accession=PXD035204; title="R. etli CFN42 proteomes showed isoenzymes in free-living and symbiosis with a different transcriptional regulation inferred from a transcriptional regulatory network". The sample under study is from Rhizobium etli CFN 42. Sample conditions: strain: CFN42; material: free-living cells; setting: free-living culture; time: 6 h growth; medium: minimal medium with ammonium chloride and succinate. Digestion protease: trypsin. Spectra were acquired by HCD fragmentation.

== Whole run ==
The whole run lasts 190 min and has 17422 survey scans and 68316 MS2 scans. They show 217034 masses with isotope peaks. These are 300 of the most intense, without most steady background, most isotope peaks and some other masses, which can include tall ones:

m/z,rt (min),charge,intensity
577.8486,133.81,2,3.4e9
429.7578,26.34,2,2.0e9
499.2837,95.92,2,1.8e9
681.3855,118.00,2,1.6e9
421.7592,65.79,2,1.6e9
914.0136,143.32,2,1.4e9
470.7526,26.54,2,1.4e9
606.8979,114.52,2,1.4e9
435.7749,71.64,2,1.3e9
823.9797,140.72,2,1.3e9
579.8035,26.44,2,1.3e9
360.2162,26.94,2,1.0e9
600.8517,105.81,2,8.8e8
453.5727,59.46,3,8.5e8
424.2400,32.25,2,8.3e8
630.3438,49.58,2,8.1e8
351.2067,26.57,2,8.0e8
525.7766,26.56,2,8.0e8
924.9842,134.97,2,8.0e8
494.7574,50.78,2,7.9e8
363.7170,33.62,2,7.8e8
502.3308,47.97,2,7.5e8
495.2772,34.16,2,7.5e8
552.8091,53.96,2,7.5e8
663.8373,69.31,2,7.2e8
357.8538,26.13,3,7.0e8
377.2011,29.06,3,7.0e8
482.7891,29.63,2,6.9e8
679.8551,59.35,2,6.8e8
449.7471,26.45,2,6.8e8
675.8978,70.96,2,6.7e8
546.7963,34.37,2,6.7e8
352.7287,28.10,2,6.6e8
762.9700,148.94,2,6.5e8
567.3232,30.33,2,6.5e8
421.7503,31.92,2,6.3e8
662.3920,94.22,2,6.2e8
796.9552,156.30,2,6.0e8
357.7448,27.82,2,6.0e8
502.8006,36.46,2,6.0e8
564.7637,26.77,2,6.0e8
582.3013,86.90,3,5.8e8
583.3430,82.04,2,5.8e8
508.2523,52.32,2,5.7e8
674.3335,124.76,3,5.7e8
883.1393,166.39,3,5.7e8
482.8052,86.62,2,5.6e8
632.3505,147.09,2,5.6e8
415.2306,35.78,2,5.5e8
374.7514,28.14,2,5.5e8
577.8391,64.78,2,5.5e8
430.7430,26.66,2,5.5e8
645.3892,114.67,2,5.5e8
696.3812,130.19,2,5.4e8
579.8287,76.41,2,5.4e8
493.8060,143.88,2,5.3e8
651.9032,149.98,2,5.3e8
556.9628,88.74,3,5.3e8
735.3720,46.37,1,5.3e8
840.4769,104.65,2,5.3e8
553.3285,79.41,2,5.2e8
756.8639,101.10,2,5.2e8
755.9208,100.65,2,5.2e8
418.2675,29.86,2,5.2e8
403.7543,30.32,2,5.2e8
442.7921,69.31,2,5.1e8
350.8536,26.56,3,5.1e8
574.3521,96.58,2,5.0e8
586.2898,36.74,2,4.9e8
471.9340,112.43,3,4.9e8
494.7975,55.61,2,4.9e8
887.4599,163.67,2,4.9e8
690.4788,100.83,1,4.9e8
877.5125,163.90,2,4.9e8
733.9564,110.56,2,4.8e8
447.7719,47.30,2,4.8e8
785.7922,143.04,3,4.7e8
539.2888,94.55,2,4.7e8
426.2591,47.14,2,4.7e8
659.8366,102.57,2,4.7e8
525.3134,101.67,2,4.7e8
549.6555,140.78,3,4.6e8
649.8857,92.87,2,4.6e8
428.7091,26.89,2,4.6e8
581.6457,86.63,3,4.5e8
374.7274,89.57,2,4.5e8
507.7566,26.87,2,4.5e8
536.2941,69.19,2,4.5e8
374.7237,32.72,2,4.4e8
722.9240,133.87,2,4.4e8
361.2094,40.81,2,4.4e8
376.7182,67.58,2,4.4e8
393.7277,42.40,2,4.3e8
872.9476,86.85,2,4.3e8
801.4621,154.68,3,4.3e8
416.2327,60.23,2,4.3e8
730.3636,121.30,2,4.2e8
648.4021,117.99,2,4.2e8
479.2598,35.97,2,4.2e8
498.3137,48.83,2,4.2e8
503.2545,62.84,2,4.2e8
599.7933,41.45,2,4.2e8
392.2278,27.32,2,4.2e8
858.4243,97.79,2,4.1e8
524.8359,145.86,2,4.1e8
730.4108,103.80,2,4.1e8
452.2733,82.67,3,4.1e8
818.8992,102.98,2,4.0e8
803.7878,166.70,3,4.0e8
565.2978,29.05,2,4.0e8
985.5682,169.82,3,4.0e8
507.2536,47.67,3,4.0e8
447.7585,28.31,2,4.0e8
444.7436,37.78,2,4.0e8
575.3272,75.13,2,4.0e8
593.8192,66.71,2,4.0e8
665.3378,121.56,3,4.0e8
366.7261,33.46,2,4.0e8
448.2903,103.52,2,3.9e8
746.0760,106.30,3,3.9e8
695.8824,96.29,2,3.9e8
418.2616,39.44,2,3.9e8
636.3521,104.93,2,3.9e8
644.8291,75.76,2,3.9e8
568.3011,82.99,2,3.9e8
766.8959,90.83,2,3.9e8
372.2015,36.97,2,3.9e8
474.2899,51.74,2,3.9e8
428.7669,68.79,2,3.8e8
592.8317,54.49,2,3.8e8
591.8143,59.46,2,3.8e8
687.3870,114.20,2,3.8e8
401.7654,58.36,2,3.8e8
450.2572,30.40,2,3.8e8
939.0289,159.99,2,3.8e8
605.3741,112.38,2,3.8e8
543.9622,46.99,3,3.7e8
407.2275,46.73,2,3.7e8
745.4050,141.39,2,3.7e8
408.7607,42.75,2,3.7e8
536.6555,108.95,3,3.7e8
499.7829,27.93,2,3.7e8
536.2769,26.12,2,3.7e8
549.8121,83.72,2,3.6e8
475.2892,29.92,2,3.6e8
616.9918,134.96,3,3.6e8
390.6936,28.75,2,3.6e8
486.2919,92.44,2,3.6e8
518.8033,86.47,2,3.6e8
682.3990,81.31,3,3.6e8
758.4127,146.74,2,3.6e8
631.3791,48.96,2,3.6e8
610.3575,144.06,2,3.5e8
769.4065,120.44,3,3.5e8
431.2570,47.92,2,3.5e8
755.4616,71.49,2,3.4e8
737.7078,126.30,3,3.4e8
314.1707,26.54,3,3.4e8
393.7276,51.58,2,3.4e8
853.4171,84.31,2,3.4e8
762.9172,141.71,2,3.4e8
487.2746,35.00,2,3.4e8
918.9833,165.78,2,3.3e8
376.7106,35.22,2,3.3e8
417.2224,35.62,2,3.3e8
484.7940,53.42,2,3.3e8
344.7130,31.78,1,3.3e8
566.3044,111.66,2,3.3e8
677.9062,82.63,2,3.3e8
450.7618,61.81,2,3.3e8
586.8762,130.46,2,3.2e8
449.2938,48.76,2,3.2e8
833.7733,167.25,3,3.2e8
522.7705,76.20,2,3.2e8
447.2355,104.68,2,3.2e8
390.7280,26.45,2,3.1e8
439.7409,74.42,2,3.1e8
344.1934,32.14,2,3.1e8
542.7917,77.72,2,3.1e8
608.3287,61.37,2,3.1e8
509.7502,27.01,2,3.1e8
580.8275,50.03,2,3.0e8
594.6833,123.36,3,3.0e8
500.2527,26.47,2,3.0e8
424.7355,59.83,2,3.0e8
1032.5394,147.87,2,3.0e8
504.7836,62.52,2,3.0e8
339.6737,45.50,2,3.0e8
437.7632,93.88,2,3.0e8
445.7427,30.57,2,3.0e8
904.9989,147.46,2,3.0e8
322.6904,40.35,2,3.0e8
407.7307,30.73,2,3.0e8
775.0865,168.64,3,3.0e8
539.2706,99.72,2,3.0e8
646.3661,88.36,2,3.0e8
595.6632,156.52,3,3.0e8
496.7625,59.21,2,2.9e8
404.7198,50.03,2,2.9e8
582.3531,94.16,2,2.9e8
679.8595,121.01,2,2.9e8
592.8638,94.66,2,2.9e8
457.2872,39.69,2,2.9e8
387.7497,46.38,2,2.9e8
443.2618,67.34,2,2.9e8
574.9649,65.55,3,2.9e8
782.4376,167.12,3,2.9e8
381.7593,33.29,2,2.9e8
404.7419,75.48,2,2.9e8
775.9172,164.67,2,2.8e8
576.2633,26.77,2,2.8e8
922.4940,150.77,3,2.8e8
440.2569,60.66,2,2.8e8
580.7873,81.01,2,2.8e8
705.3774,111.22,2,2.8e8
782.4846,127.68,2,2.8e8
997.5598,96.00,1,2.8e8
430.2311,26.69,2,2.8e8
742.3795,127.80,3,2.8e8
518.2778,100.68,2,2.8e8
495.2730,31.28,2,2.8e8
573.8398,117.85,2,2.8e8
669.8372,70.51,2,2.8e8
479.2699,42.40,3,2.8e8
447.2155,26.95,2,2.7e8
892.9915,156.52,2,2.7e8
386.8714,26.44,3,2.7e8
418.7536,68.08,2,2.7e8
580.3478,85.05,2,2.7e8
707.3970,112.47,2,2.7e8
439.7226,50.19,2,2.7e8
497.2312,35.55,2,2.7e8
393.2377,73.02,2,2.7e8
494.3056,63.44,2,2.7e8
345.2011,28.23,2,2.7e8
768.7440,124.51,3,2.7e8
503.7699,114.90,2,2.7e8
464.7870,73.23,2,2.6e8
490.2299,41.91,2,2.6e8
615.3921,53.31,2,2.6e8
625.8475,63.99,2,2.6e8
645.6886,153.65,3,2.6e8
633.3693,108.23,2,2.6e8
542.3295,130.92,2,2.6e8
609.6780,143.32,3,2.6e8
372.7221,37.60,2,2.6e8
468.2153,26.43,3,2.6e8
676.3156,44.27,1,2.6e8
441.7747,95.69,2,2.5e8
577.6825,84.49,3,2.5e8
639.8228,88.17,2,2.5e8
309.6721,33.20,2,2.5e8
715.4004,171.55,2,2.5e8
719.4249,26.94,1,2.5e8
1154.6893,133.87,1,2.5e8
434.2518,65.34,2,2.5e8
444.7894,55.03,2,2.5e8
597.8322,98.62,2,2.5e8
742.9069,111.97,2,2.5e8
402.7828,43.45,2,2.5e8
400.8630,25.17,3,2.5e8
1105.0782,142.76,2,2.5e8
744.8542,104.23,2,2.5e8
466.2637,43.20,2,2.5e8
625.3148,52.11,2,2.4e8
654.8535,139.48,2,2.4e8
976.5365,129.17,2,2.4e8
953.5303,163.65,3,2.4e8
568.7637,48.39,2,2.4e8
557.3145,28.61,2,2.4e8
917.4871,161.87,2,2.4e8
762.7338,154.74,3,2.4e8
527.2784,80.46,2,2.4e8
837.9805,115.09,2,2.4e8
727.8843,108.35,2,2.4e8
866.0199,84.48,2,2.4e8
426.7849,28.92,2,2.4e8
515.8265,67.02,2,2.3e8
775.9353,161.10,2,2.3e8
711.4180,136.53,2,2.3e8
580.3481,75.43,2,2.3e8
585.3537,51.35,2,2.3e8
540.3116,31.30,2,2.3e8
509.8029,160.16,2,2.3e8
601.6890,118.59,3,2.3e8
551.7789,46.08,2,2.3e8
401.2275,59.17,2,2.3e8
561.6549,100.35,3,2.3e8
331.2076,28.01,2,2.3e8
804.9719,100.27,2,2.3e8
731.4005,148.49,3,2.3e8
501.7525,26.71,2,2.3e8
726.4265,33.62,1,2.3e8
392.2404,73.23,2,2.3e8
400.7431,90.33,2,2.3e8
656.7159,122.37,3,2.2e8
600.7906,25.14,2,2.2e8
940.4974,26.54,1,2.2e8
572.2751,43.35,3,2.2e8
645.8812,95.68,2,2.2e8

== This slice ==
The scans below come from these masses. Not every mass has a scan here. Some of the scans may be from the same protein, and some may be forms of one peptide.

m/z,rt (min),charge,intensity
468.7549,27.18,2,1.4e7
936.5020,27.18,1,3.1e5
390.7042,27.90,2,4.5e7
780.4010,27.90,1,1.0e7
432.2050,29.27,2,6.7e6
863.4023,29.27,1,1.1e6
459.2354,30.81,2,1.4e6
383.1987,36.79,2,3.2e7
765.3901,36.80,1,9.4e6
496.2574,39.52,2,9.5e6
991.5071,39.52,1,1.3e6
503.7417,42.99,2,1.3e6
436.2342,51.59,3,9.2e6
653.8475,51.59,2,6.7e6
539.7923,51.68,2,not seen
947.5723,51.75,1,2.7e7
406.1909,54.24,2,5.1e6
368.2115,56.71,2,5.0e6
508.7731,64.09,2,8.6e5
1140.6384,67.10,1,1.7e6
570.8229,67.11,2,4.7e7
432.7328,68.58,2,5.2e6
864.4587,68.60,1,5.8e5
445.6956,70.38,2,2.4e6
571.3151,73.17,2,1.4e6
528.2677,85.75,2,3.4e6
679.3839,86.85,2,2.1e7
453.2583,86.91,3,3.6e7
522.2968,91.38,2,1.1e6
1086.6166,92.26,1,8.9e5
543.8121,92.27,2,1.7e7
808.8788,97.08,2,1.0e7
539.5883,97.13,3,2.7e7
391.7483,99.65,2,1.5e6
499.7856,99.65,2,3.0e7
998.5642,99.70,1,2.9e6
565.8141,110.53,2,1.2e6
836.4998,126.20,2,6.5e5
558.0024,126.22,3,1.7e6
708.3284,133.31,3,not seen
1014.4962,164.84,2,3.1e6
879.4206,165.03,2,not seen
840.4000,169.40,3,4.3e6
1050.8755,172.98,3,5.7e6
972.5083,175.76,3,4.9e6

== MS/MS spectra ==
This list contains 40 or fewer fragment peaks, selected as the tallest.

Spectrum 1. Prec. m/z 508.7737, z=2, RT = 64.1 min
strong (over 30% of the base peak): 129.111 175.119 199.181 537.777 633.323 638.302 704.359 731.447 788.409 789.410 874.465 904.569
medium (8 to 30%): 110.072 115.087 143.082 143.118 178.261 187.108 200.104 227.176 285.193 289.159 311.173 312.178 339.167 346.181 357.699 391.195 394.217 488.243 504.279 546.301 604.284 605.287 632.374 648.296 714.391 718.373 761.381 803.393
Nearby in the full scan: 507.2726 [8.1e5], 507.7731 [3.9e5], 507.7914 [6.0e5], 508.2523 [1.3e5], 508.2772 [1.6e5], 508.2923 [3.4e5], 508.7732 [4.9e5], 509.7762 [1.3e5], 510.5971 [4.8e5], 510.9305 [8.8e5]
Putative peptide: AAGLAEISER
ID confidence: near certain, 99%
Ions assigned:
115.087,a(2)
143.082,b(2)
175.119,y(1)
200.104,b(3)
391.195,y(3)
504.279,y(4)
633.323,y(5)
704.359,y(6)
874.465,y(8)

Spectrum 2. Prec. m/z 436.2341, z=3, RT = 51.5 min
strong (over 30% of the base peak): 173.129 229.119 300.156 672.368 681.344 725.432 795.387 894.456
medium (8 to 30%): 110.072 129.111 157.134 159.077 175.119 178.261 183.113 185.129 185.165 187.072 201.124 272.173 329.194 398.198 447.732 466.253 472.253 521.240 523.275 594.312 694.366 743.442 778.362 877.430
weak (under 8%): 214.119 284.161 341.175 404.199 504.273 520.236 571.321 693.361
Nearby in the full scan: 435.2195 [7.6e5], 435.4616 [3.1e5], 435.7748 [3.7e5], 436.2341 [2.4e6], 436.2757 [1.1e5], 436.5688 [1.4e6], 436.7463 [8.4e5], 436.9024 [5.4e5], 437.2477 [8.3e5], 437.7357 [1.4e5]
Putative peptide: IDALVNSAGHGPR
ID confidence: near certain, 99%
Ions assigned:
110.072,immonium H
157.134,internal AL-CO
159.077,internal SA
175.119,y(1)
185.129,internal AL
187.072,internal DA
201.124,a(2)
214.119,internal VN
229.119,b(2)
272.173,y(2)
300.156,b(3)
329.194,y(3)
341.175,y(7)++
398.198,y(8)++
447.732,y(9)++
466.253,y(4)
504.273,y(10)++
523.275,y(5)
594.312,y(6)
681.344,y(7)
778.362,y(8)-NH3
795.387,y(8)
877.430,y(9)-NH3
894.456,y(9)

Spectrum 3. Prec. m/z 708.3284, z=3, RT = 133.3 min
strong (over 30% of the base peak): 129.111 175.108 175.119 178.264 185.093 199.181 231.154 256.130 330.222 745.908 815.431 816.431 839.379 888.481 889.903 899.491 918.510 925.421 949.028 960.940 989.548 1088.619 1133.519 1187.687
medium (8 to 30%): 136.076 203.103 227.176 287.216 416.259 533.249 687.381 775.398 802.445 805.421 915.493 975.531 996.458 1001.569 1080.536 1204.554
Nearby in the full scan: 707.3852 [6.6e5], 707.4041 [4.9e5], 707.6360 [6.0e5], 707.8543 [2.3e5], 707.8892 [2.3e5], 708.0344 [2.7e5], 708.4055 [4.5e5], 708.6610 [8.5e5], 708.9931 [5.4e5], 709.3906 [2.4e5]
Putative peptide: TTAATGVDAMAHC[+57.0215]VEAFTNR
ID confidence: very likely, 90%
Ions assigned:
175.108,a(2)
175.119,y(1)
185.093,b(2)-H2O
203.103,b(2)
256.130,b(3)-H2O
839.379,y(15)++
889.903,y(16)++
925.421,y(17)++
960.940,y(18)++
996.458,y(8)
1133.519,y(9)
1204.554,y(10)

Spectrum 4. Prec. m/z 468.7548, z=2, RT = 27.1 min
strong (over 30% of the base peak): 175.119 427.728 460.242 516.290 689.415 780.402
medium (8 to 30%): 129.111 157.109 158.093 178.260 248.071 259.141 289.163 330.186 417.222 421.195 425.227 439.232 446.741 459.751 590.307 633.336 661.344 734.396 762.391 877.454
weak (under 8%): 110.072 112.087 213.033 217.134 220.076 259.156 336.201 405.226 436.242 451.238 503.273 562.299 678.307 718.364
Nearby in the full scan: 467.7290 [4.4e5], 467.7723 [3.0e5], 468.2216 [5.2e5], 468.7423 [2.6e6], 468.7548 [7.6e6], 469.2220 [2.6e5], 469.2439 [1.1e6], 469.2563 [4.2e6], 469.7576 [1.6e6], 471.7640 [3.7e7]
Putative peptide: RFAQSATR
ID confidence: near certain, 99%
Ions assigned:
112.087,immonium R-NH3
157.109,y(1)-H2O
158.093,y(1)-NH3
175.119,y(1)
259.141,y(2)-NH3
459.751,precursor-H2O++
460.242,precursor-NH3++
503.273,b(4)
562.299,y(5)
590.307,b(5)
633.336,y(6)
661.344,b(6)
734.396,a(7)
762.391,b(7)
780.402,y(7)

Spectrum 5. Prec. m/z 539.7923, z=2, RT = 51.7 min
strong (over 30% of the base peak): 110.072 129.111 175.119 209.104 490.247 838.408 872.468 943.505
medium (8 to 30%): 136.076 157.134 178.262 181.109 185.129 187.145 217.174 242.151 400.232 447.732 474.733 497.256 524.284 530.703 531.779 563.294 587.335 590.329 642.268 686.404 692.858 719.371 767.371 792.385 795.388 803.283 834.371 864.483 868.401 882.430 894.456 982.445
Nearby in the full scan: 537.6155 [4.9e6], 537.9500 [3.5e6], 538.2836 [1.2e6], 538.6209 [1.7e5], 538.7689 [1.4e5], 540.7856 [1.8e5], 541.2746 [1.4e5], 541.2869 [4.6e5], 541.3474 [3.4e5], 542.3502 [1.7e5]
Putative peptide: ALVNSAGHGPR
ID confidence: toss-up, 40%
Ions assigned:
110.072,immonium H
157.134,a(2)
175.119,y(1)
185.129,b(2)
447.732,y(9)++
795.388,y(8)
894.456,y(9)

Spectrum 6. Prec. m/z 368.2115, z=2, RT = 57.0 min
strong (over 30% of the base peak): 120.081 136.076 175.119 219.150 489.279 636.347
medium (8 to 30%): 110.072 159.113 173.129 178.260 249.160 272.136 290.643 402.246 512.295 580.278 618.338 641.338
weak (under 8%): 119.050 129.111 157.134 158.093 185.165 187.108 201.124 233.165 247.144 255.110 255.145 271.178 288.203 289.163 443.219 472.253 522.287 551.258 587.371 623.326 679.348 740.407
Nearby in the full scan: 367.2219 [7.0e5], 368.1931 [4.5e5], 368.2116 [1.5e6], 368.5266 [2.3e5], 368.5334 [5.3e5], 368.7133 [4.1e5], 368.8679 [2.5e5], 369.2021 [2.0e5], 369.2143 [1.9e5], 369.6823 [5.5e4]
Putative peptide: VSFGAVR
ID confidence: toss-up, 50%
Runners-up: VSLFGGR (long shot, 10%)
Ions assigned for the first candidate:
120.081,immonium F
158.093,y(1)-NH3
159.113,a(2)
175.119,y(1)
187.108,b(2)
402.246,y(4)
618.338,y(6)-H2O
636.347,y(6)

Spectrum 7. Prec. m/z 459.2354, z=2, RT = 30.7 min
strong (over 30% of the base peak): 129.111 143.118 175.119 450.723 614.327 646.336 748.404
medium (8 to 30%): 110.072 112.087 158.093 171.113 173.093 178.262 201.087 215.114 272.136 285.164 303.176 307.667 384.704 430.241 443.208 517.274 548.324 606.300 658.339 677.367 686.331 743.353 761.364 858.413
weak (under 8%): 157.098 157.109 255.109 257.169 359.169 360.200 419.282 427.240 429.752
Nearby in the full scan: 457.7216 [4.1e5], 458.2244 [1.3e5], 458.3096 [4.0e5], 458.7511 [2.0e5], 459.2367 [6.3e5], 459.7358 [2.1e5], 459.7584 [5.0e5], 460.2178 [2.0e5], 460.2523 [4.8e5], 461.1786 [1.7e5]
Putative peptide: RDSVPMGR
ID confidence: near certain, 99%
Ions assigned:
112.087,immonium R-NH3
157.109,y(1)-H2O
158.093,y(1)-NH3
175.119,y(1)
215.114,y(2)-NH3
255.109,b(2)-NH3
272.136,b(2)
359.169,b(3)
443.208,y(4)-NH3
450.723,precursor-NH3++
646.336,y(6)
658.339,a(6)
686.331,b(6)
743.353,b(7)
761.364,y(7)

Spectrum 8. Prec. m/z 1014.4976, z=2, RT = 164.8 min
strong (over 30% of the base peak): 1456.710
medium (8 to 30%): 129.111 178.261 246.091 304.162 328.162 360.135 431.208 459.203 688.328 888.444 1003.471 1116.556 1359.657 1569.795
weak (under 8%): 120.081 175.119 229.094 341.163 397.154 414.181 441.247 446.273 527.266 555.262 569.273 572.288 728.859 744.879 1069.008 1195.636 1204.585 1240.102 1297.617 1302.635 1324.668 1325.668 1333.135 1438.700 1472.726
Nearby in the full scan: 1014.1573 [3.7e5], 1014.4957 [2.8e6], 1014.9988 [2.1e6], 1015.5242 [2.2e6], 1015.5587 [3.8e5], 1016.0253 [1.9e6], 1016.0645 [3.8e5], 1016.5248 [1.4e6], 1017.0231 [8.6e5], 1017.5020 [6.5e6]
Putative peptide: MNNVLPGWIDSLPATDER
ID confidence: near certain, 99%
Ions assigned:
175.119,y(1)
229.094,internal NN
246.091,b(2)
304.162,y(2)
328.162,internal NNV
341.163,internal PGW
360.135,b(3)
431.208,a(4)
441.247,internal NNVL
459.203,b(4)
555.262,b(5)-NH3
569.273,internal PGWID
572.288,b(5)
688.328,y(6)
728.859,y(13)++
888.444,y(8)
1003.471,y(9)
1116.556,y(10)
1302.635,y(11)
1359.657,y(12)
1438.700,y(13)-H2O
1456.710,y(13)
1569.795,y(14)

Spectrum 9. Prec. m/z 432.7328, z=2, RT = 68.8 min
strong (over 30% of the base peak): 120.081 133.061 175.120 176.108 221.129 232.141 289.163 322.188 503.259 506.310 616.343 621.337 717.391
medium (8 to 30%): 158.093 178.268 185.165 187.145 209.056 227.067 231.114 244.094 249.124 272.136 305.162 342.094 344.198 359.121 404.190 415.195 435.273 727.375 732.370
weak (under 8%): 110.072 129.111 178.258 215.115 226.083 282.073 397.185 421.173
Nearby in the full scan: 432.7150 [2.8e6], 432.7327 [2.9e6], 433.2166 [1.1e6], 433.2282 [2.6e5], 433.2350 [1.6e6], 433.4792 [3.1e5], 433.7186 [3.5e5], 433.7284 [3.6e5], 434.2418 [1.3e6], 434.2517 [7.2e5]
Putative peptide: FTLVDNR
ID confidence: near certain, 99%
Ions assigned:
120.081,immonium F
158.093,y(1)-NH3
175.120,y(1)
221.129,a(2)
231.114,b(2)-H2O
249.124,b(2)
272.136,y(2)-NH3
289.163,y(2)
344.198,b(3)-H2O
404.190,y(3)
503.259,y(4)
616.343,y(5)
717.391,y(6)
Likely co-fragmented peptide: DQDAIFR, 2+, precursor 432.71. Ions: b(2) 244.094, y(2) 322.188, b(3) 359.121, y(3) 435.273, y(4) 506.310, y(5) 621.337

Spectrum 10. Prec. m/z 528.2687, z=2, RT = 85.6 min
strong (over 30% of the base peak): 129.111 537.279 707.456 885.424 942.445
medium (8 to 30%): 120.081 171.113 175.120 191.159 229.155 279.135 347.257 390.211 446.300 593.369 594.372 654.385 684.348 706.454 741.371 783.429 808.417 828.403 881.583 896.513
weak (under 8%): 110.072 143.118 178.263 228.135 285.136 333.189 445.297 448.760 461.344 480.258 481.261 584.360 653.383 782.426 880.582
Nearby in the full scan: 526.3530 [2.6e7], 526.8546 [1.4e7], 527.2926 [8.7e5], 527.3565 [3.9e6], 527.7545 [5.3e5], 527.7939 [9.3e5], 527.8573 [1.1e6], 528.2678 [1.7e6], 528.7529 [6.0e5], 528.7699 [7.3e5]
Putative peptide: IGGSGFFGASR
ID confidence: near certain, 99%
Ions assigned:
120.081,immonium F
143.118,a(2)
171.113,b(2)
175.120,y(1)
228.135,b(3)
333.189,y(3)
390.211,y(4)
537.279,y(5)
684.348,y(6)
741.371,y(7)
828.403,y(8)
885.424,y(9)
942.445,y(10)

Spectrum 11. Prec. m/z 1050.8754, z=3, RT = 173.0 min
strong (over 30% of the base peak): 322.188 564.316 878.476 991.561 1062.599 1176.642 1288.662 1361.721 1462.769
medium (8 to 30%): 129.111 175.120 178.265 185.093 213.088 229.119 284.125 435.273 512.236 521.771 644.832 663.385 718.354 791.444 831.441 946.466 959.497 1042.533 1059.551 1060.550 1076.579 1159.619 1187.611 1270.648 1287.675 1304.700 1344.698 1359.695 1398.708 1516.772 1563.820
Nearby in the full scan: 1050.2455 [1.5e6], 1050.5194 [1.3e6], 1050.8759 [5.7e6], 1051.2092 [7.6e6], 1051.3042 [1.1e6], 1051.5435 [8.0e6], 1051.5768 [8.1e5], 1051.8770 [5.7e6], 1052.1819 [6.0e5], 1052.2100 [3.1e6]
Putative peptide: LDPDAPHTVLQTLDATTGQNALSQVEIFR
ID confidence: near certain, 99%
Ions assigned:
175.120,y(1)
185.093,internal DP-CO
213.088,internal DP
229.119,b(2)
284.125,internal PDA
322.188,y(2)
435.273,y(3)
512.236,b(5)
564.316,y(4)
644.832,b(12)++
663.385,y(5)
791.444,y(6)
878.476,y(7)
946.466,b(9)
991.561,y(8)
1059.551,b(10)
1060.550,b(10) 13C
1062.599,y(9)
1159.619,y(10)-NH3
1176.642,y(10)
1187.611,b(11)
1270.648,b(12)-H2O
1287.675,y(11)-NH3
1288.662,b(12)
1304.700,y(11)
1344.698,y(12)-NH3
1361.721,y(12)
1462.769,y(13)
1516.772,b(14)
1563.820,y(14)

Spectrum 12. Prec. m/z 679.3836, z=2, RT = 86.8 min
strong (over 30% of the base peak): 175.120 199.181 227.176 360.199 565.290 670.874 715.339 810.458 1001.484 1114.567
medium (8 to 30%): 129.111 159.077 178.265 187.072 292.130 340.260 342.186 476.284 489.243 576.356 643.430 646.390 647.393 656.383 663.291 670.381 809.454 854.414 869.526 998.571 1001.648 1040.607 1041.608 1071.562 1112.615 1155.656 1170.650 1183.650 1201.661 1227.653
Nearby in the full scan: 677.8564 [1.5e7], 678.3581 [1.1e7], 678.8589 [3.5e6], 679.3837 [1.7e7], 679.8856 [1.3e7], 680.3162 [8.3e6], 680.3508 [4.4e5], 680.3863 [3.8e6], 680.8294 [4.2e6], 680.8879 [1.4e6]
Putative peptide: ILLFRPEENAR
ID confidence: near certain, 99%
Ions assigned:
175.120,y(1)
199.181,a(2)
227.176,b(2)
340.260,b(3)
360.199,y(3)
489.243,y(4)
643.430,b(5)
670.381,precursor-H2O++
670.874,precursor-NH3++
715.339,y(6)
854.414,y(7)-NH3
869.526,b(7)
998.571,b(8)
1001.484,y(8)-NH3
1112.615,b(9)
1114.567,y(9)-NH3
1155.656,a(10)
1183.650,b(10)
1227.653,y(10)-NH3

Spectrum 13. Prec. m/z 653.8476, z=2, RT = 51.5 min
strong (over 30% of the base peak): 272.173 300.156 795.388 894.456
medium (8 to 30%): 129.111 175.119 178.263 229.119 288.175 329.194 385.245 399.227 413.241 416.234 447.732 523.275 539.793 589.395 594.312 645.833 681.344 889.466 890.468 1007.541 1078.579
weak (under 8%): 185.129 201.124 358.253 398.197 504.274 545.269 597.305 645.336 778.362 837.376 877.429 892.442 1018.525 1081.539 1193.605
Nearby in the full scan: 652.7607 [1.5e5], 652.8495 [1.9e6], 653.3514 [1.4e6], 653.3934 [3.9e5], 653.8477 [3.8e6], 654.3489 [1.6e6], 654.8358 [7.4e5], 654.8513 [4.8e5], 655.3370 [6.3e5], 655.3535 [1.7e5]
The same neutral mass as scan 2, at another charge and at about the same time. The peaks in common include scan 2's y(5), y(6), y(7), y(8), y(8)++, y(9), y(9)++ and y(10)++.
Putative peptide: IDALVNSAGHGPR
ID confidence: near certain, 99%
Ions assigned:
175.119,y(1)
185.129,internal AL
201.124,a(2)
229.119,b(2)
272.173,y(2)
300.156,b(3)
329.194,y(3)
385.245,a(4)
398.197,y(8)++
399.227,internal DALV
413.241,b(4)
447.732,y(9)++
504.274,y(10)++
523.275,y(5)
539.793,y(11)++
594.312,y(6)
597.305,y(12)++
645.336,precursor-NH3++
645.833,precursor-NH3++ 13C
681.344,y(7)
778.362,y(8)-NH3
795.388,y(8)
877.429,y(9)-NH3
894.456,y(9)
1007.541,y(10)
1078.579,y(11)
1193.605,y(12)

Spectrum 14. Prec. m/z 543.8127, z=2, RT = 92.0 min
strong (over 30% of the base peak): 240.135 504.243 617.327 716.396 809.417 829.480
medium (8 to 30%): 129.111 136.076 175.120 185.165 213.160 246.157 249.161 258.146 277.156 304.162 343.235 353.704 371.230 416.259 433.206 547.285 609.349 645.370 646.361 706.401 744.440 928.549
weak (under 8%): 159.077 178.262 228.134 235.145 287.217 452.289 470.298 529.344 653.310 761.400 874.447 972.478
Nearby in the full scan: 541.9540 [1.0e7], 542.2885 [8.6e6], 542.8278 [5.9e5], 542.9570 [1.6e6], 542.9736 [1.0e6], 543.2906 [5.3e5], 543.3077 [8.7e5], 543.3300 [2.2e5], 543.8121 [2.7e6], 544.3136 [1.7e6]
Putative peptide: ASVIVLAEER
ID confidence: near certain, 99%
Ions assigned:
159.077,b(2)
175.120,y(1)
185.165,internal VI-CO
213.160,internal VI
240.135,b(3)-H2O
258.146,b(3)
304.162,y(2)
343.235,a(4)
371.230,b(4)
433.206,y(3)
452.289,b(5)-H2O
470.298,b(5)
504.243,y(4)
617.327,y(5)
716.396,y(6)
829.480,y(7)
928.549,y(8)

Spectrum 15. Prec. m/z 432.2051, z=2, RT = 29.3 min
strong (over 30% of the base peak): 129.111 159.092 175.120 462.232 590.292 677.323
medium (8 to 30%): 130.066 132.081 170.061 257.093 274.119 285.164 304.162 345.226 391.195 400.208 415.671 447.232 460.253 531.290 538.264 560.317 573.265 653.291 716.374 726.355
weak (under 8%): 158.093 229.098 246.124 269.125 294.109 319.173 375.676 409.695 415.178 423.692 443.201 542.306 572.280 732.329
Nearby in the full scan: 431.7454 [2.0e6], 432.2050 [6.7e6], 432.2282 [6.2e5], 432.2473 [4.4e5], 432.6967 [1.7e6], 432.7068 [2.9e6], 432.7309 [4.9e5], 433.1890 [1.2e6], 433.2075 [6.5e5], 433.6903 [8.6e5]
Putative peptide: WSQASER
ID confidence: near certain, 99%
Ions assigned:
158.093,y(1)-NH3
159.092,immonium W
175.120,y(1)
246.124,a(2)
274.119,b(2)
304.162,y(2)
391.195,y(3)
423.692,precursor-NH3++
462.232,y(4)
572.280,y(5)-H2O
573.265,y(5)-NH3
590.292,y(5)
677.323,y(6)

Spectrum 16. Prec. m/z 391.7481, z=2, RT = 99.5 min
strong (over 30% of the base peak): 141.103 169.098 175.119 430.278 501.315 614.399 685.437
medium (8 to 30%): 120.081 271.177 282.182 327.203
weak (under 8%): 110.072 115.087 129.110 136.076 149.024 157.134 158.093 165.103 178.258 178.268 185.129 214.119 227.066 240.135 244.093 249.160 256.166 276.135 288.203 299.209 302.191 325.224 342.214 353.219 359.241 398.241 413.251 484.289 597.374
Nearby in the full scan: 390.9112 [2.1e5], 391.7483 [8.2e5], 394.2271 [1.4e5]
Putative peptide: PAIAAALR
ID confidence: near certain, 99%
Ions assigned:
141.103,a(2)
157.134,internal AI-CO
158.093,y(1)-NH3
169.098,b(2)
175.119,y(1)
185.129,internal AI
214.119,internal AAA
256.166,internal AIA
271.177,y(2)-NH3
282.182,b(3)
288.203,y(2)
325.224,a(4)
327.203,internal AIAA
342.214,y(3)-NH3
353.219,b(4)
359.241,y(3)
413.251,y(4)-NH3
430.278,y(4)
484.289,y(5)-NH3
501.315,y(5)
597.374,y(6)-NH3
614.399,y(6)
685.437,y(7)

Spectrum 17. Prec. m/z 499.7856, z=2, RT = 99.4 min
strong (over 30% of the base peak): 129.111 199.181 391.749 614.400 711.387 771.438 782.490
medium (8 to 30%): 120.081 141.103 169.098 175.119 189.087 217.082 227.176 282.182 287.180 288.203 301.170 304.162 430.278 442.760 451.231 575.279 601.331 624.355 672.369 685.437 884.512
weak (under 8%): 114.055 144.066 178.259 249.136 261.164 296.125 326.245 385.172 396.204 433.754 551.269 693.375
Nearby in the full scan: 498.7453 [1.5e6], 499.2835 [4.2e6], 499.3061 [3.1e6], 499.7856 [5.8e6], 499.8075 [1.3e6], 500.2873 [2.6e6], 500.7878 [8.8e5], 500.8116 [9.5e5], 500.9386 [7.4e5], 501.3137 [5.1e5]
Against scan 16, the neutral mass is about 216.07 Da heavier. The two peak together, so the shorter may have broken off the longer in the ion source. Recurring here: scan 16's y(1), y(2), y(4), y(6) and y(7). Shifted by that mass: that scan's b(2) to 385.172 (b(4) here).
Putative peptide: DTPAIAAALR
ID confidence: near certain, 99%
Ions assigned:
175.119,y(1)
189.087,a(2)
217.082,b(2)
282.182,internal PAI
288.203,y(2)
296.125,b(3)-H2O
385.172,b(4)
391.749,y(8)++
430.278,y(4)
433.754,y(9)-NH3++
614.400,y(6)
685.437,y(7)
782.490,y(8)

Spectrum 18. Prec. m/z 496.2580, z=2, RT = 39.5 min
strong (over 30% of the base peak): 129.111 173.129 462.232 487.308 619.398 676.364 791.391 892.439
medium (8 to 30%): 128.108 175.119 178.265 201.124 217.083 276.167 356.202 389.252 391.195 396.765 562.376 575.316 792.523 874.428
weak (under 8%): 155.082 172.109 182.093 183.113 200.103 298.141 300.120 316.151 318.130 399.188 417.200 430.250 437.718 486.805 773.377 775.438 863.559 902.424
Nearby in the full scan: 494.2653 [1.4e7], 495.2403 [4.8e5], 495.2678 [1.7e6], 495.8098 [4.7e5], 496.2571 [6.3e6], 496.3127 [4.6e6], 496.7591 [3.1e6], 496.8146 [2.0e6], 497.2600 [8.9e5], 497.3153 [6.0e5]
Putative peptide: VTDTLASER
ID confidence: near certain, 99%
Ions assigned:
173.129,a(2)
175.119,y(1)
183.113,b(2)-H2O
201.124,b(2)
217.083,internal TD
298.141,b(3)-H2O
300.120,internal TDT-H2O
316.151,b(3)
318.130,internal TDT
391.195,y(3)
399.188,b(4)-H2O
417.200,b(4)
437.718,y(8)-H2O++
462.232,y(4)
575.316,y(5)
676.364,y(6)
773.377,y(7)-H2O
791.391,y(7)
874.428,y(8)-H2O
892.439,y(8)

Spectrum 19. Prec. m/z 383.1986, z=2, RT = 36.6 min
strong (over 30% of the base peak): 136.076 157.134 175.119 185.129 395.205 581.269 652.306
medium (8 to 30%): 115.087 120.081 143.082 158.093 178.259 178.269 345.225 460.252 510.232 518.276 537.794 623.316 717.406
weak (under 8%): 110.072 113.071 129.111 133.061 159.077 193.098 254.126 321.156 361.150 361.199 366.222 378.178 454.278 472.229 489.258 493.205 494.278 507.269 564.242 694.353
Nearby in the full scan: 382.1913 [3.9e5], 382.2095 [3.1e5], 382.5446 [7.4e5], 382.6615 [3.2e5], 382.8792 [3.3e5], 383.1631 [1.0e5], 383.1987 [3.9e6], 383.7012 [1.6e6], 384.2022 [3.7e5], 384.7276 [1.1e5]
Putative peptide: LAADGYR
ID confidence: near certain, 99%
Ions assigned:
115.087,internal AA-CO
136.076,immonium Y
143.082,internal AA
157.134,a(2)
158.093,y(1)-NH3
175.119,y(1)
185.129,b(2)
321.156,y(2)-NH3
378.178,y(3)-NH3
395.205,y(3)
493.205,y(4)-NH3
510.232,y(4)
564.242,y(5)-NH3
581.269,y(5)
652.306,y(6)

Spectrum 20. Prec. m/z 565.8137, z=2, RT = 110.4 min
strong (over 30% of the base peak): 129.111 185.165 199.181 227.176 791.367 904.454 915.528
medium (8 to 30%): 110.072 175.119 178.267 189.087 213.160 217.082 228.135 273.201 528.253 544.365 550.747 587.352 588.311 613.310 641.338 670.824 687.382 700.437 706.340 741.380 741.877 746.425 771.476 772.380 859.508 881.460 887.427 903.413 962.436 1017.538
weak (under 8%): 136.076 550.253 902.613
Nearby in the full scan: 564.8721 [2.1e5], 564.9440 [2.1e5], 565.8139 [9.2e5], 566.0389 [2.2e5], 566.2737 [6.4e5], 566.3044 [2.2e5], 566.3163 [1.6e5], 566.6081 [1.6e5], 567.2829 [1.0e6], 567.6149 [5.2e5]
Putative peptide: ILLFRPEEN
ID confidence: toss-up, 55%
Runners-up: LLDMADALIR (long shot, 10%)
Ions assigned for the first candidate:
199.181,a(2)
227.176,b(2)
791.367,y(6)
887.427,y(7)-NH3
904.454,y(7)
1017.538,y(8)

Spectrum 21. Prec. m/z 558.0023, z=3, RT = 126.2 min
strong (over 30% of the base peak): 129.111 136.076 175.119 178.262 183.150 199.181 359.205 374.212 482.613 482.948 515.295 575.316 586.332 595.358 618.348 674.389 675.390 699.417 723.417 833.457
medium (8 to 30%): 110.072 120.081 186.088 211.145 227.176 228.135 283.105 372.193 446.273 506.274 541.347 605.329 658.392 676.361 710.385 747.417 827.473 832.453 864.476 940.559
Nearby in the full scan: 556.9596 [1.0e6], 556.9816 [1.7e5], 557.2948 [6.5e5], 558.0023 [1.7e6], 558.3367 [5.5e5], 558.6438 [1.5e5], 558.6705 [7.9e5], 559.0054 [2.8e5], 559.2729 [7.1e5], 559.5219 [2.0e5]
Putative peptide: LLPITGHIQIAGVPSR
ID confidence: near certain, 99%
Ions assigned:
110.072,immonium H
175.119,y(1)
199.181,a(2)
227.176,b(2)
228.135,internal AGV
359.205,y(3)
482.613,y(14)+++
482.948,y(14)+++ 13C
506.274,internal PITGH
515.295,y(5)
586.332,y(6)
618.348,y(12)++
699.417,y(7)
723.417,y(14)++
827.473,y(8)
940.559,y(9)

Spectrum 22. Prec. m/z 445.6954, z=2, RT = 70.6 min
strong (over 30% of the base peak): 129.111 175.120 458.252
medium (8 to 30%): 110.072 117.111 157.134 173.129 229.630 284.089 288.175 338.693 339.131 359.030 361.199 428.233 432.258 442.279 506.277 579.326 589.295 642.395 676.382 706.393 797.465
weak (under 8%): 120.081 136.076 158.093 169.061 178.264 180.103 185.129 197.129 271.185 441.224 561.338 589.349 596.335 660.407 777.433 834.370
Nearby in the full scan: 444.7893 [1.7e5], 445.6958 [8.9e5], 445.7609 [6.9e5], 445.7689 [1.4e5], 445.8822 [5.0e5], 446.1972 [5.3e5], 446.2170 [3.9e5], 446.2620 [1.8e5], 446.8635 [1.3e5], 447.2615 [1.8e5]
Putative peptide: EGDMPWR
ID confidence: near certain, 99%
Ions assigned:
158.093,y(1)-NH3
169.061,b(2)-H2O
175.120,y(1)
284.089,b(3)-H2O
361.199,y(2)
441.224,y(3)-NH3
458.252,y(3)
589.295,y(4)

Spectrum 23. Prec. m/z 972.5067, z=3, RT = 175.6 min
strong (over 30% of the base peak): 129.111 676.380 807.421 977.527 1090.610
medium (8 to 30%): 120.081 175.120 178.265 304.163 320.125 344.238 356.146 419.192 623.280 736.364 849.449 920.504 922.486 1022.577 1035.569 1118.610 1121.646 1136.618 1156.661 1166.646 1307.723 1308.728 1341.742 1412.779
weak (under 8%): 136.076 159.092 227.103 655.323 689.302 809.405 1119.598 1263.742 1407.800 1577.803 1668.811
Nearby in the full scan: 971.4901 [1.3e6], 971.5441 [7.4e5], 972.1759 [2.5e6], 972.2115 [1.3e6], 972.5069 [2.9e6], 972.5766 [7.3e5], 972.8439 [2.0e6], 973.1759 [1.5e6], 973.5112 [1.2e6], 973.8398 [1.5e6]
Putative peptide: unassigned

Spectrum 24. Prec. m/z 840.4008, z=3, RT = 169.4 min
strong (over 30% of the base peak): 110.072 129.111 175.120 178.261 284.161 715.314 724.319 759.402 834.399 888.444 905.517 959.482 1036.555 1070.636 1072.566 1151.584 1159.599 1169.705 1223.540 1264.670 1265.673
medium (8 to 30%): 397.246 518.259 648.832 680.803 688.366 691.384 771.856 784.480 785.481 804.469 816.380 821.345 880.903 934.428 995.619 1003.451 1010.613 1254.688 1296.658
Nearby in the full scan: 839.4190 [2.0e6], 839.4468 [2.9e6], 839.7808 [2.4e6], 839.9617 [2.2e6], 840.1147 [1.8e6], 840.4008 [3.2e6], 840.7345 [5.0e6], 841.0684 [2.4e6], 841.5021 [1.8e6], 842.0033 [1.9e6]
Putative peptide: [-17.0265]-QAAIDHSDISMAHSLAEALEAAER
ID confidence: very likely, 90%
Ions assigned:
110.072,immonium H
175.120,y(1)
648.832,y(12)++
680.803,b(13)++
688.366,y(6)
715.314,b(14)-H2O++
724.319,b(14)++
759.402,y(7)
771.856,b(15)-H2O++
816.380,b(16)++
821.345,b(8)
834.399,precursor-H2O+++
880.903,b(17)++
888.444,y(8)
934.428,b(9)
959.482,y(9)
1003.451,b(10)-H2O
1072.566,y(10)
1159.599,y(11)
1223.540,b(12)
1296.658,y(12)

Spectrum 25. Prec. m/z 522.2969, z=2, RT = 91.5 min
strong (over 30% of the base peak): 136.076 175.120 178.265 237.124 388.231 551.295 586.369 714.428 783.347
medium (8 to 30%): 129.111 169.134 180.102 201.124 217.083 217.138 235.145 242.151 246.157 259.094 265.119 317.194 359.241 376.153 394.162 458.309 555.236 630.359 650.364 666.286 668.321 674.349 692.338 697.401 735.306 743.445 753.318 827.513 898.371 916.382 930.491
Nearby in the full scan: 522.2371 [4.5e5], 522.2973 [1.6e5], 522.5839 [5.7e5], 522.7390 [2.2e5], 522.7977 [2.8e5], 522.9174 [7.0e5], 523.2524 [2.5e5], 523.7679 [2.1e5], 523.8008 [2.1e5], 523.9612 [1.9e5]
Putative peptide: TDLQQVLAR
ID confidence: near certain, 99%
Ions assigned:
175.120,y(1)
217.083,b(2)
246.157,y(2)
359.241,y(3)
458.309,y(4)
586.369,y(5)
668.321,b(6)-NH3
697.401,y(6)-NH3
714.428,y(6)
827.513,y(7)

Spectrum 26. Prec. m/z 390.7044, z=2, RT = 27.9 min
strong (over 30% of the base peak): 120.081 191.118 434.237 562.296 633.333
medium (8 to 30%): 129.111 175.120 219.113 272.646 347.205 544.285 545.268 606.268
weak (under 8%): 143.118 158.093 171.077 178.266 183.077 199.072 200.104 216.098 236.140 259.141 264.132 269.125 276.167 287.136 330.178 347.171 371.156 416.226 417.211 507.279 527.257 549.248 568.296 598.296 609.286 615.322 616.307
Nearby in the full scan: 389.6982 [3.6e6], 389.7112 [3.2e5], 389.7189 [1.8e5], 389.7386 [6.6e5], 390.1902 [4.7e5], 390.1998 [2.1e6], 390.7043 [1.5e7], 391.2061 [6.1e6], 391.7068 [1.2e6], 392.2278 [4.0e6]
Compared with scan 4, this peptide measures about 156.10 Da lighter. Shared peaks include scan 4's y(1), y(5) and y(6). Moved by the same mass: that scan's b(4) to 347.171 (b(3) here).
Putative peptide: FAQSATR
ID confidence: near certain, 99%
Ions assigned:
120.081,immonium F
158.093,y(1)-NH3
175.120,y(1)
191.118,a(2)
200.104,internal AQ
216.098,internal QS
219.113,b(2)
259.141,y(2)-NH3
269.125,internal AQS-H2O
272.646,y(5)-H2O++
276.167,y(2)
287.136,internal AQS
330.178,y(3)-NH3
347.171,b(3)
347.205,y(3)
416.226,y(4)-H2O
417.211,y(4)-NH3
434.237,y(4)
544.285,y(5)-H2O
545.268,y(5)-NH3
562.296,y(5)
615.322,y(6)-H2O
616.307,y(6)-NH3
633.333,y(6)

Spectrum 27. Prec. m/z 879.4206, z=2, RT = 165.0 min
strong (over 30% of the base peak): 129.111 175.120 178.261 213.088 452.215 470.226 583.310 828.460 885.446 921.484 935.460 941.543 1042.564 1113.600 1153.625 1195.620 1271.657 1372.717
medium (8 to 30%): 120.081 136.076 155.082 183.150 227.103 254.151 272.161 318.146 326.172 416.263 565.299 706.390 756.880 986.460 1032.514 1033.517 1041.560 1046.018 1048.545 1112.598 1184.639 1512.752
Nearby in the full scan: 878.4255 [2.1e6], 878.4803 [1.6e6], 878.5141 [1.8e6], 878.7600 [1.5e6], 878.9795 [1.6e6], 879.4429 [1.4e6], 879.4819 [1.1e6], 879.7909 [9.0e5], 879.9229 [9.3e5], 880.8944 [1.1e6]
Putative peptide: NMPGYFLNDFAIAER
ID confidence: very likely, 90%
Ions assigned:
120.081,immonium F
136.076,immonium Y
175.120,y(1)
706.390,y(6)
756.880,y(13)++
935.460,y(8)
1048.545,y(9)
1195.620,y(10)
1512.752,y(13)

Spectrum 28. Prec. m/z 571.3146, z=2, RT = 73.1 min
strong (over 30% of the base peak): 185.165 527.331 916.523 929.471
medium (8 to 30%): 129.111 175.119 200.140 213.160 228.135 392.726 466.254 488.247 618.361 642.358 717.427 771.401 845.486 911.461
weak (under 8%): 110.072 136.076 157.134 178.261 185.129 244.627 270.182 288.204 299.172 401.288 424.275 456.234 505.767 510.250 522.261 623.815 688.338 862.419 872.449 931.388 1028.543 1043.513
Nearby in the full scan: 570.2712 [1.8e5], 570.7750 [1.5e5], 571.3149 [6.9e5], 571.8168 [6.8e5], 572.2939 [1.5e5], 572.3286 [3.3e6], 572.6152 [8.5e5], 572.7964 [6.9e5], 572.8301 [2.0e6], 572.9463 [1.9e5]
Putative peptide: LVGTQ[+0.9840]DPAAIR
ID confidence: near certain, 99%
Ions assigned:
157.134,internal AI-CO
175.119,y(1)
185.129,internal AI
185.165,a(2)
213.160,b(2)
270.182,b(3)
288.204,y(2)
456.234,y(9)-H2O++
505.767,y(10)-H2O++
527.331,y(5)
642.358,y(6)
771.401,y(7)
872.449,y(8)
911.461,y(9)-H2O
929.471,y(9)
1028.543,y(10)

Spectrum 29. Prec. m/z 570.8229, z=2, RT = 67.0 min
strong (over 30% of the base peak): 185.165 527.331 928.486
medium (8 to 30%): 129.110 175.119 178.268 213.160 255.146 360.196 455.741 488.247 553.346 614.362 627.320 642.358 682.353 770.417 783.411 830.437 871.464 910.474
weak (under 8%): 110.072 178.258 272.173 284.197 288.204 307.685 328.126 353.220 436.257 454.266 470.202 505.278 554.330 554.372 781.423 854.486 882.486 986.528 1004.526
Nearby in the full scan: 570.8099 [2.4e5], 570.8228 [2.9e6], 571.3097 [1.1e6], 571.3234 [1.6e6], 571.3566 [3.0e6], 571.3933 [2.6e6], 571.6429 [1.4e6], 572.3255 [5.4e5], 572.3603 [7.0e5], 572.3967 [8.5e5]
Compared with scan 28, the neutral mass is about 0.98 Da lighter. Recurring here: that scan's b(2), y(1), y(2), y(5) and y(6). Shifted by that mass: that scan's y(7) to 770.417, y(8) to 871.464, y(9) to 928.486.
Putative peptide: LVGTQDPAAIR
ID confidence: near certain, 99%
Ions assigned:
175.119,y(1)
185.165,a(2)
213.160,b(2)
288.204,y(2)
353.220,b(4)-H2O
455.741,y(9)-H2O++
505.278,y(10)-H2O++
527.331,y(5)
642.358,y(6)
770.417,y(7)
871.464,y(8)
910.474,y(9)-H2O
928.486,y(9)

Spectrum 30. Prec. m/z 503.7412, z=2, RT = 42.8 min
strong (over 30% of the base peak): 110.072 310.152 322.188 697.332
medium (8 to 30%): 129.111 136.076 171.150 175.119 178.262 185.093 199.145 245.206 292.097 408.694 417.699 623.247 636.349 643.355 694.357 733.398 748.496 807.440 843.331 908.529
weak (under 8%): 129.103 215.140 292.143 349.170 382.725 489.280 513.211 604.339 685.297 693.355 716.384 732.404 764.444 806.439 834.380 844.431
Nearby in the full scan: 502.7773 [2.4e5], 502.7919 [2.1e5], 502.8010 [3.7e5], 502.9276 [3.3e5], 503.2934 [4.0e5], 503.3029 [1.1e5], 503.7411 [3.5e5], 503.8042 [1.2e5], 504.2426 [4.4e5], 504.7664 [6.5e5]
Putative peptide: TAHPYDFR
ID confidence: very likely, 95%
Ions assigned:
110.072,immonium H
136.076,immonium Y
175.119,y(1)
292.143,b(3)-H2O
310.152,b(3)
322.188,y(2)
349.170,y(5)++
408.694,y(6)-H2O++
417.699,y(6)++
513.211,internal HPYD
685.297,b(6)
697.332,y(5)

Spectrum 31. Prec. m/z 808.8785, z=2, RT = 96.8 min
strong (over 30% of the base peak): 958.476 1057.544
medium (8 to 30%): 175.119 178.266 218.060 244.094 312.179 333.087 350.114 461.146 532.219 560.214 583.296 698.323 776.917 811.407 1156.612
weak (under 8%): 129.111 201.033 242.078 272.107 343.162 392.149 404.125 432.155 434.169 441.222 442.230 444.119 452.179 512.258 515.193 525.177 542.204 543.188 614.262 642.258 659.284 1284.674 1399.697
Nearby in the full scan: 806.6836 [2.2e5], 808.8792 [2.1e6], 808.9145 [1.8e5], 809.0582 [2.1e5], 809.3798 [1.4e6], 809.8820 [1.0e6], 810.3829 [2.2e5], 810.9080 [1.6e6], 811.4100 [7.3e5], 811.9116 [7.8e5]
Putative peptide: GC[+57.0215]DQVVFLDAAEHR
ID confidence: near certain, 99%
Ions assigned:
175.119,y(1)
218.060,b(2)
244.094,internal DQ
312.179,y(2)
333.087,b(3)
343.162,internal DQV
404.125,internal C[+57.0215]DQ
441.222,y(3)
442.230,internal DQVV
444.119,b(4)-NH3
461.146,b(4)
512.258,y(4)
532.219,a(5)
542.204,b(5)-H2O
543.188,b(5)-NH3
560.214,b(5)
583.296,y(5)
642.258,b(6)-NH3
659.284,b(6)
698.323,y(6)
811.407,y(7)
958.476,y(8)
1057.544,y(9)
1156.612,y(10)
1284.674,y(11)
1399.697,y(12)

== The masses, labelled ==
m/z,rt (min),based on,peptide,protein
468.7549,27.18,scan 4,RFAQSATR,ilvE2
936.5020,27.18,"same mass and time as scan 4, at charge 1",RFAQSATR,ilvE2
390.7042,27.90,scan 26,FAQSATR,ilvE2
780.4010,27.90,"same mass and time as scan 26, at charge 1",FAQSATR,ilvE2
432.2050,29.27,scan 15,WSQASER,msrP
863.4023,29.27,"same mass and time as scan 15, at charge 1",WSQASER,msrP
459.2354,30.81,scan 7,RDSVPMGR,Probable oxidoreductase protein (Q2JZT4)
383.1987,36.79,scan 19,LAADGYR,Probable oxidoreductase protein (Q2JZT4)
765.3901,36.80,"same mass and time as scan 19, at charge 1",LAADGYR,Probable oxidoreductase protein (Q2JZT4)
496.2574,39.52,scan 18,VTDTLASER,ftsY
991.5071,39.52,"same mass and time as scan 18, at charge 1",VTDTLASER,ftsY
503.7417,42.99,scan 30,TAHPYDFR,aas
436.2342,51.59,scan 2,IDALVNSAGHGPR,Probable oxidoreductase protein (Q2JZT4)
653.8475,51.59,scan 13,IDALVNSAGHGPR,Probable oxidoreductase protein (Q2JZT4)
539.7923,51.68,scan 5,ALVNSAGHGPR (only a guess),"Probable oxidoreductase protein (Q2JZT4), if the peptide is right"
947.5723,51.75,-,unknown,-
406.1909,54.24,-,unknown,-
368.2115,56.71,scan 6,VSFGAVR (uncertain),-
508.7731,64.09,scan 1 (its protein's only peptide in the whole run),AAGLAEISER,Tagatose 6-phosphate kinase protein (Q2K1R6) (rests on one peptide)
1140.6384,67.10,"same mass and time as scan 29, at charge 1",LVGTQDPAAIR,dapE1
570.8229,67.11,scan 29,LVGTQDPAAIR,dapE1
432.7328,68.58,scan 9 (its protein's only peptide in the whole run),FTLVDNR,kptA (rests on one peptide)
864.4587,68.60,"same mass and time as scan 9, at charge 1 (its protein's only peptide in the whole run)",FTLVDNR,kptA (rests on one peptide)
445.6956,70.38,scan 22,EGDMPWR,folA
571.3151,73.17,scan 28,LVGTQ[+0.9840]DPAAIR,dapE1
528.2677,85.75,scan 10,IGGSGFFGASR,msrP
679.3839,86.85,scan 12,ILLFRPEENAR,ilvE2
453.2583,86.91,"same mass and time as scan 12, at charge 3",ILLFRPEENAR,ilvE2
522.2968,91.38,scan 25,TDLQQVLAR,dapE1
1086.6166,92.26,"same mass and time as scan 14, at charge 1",ASVIVLAEER,ilvE2
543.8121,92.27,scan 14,ASVIVLAEER,ilvE2
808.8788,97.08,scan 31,GC[+57.0215]DQVVFLDAAEHR,ilvE2
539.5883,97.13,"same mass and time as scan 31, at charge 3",GC[+57.0215]DQVVFLDAAEHR,ilvE2
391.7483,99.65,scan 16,PAIAAALR,dapE1
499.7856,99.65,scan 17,DTPAIAAALR,dapE1
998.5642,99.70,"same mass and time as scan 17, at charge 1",DTPAIAAALR,dapE1
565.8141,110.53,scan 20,ILLFRPEEN (uncertain),"ilvE2, if the peptide is right"
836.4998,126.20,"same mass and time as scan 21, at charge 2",LLPITGHIQIAGVPSR,Hydroxypyruvate isomerase protein (Q2JYV0)
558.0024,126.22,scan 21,LLPITGHIQIAGVPSR,Hydroxypyruvate isomerase protein (Q2JYV0)
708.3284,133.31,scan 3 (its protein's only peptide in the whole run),TTAATGVDAMAHC[+57.0215]VEAFTNR,Probable iron alcohol dehydrogenase protein (Q2K1V8) (rests on one peptide)
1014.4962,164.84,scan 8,MNNVLPGWIDSLPATDER,Probable oxidoreductase protein (Q2JZT4)
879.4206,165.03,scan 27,NMPGYFLNDFAIAER,Hydroxypyruvate isomerase protein (Q2JYV0)
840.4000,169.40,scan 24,[-17.0265]-QAAIDHSDISMAHSLAEALEAAER,folA
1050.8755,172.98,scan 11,LDPDAPHTVLQTLDATTGQNALSQVEIFR,ftsY
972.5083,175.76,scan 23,unknown,-

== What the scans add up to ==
- Scans 2, 7, 8, 13 and 19: 4 peptides of Probable oxidoreductase protein (RHE_PF00008, Q2JZT4). These scans cover residues 9-15, 61-73 and 157-182 of its 219 residues. Scan 5 may belong here too.
- Scans 4, 12, 14, 26 and 31: 5 peptides of Branched-chain-amino-acid aminotransferase (ilvE2, Q2K6N6). These scans cover residues 92-110, 223-236 and 271-280 of its 366 residues. Scan 20 may belong here too.
- Scans 10 and 15: 2 peptides of Protein-methionine-sulfoxide reductase catalytic subunit MsrP (msrP, Q2K9I8). These scans cover residues 271-277 and 279-289 of its 315 residues.
- Scans 11 and 18: 2 peptides of Signal recognition particle receptor FtsY (ftsY, Q2K388). These scans cover residues 273-281 and 432-460 of its 522 residues.
- Scans 16, 17, 25, 28 and 29: 4 peptides of Succinyl-diaminopimelate desuccinylase protein (dapE1, Q2KDW3). These scans cover residues 2-10, 195-204 and 337-347 of its 462 residues.
- Scans 21 and 27: 2 peptides of Hydroxypyruvate isomerase protein (RHE_PF00346, Q2JYV0). These scans cover residues 147-161 and 194-209 of its 258 residues.
- Scans 22 and 24: 2 peptides of Dihydrofolate reductase (folA, Q2K6G9). These scans cover residues 21-27 and 69-92 of its 172 residues.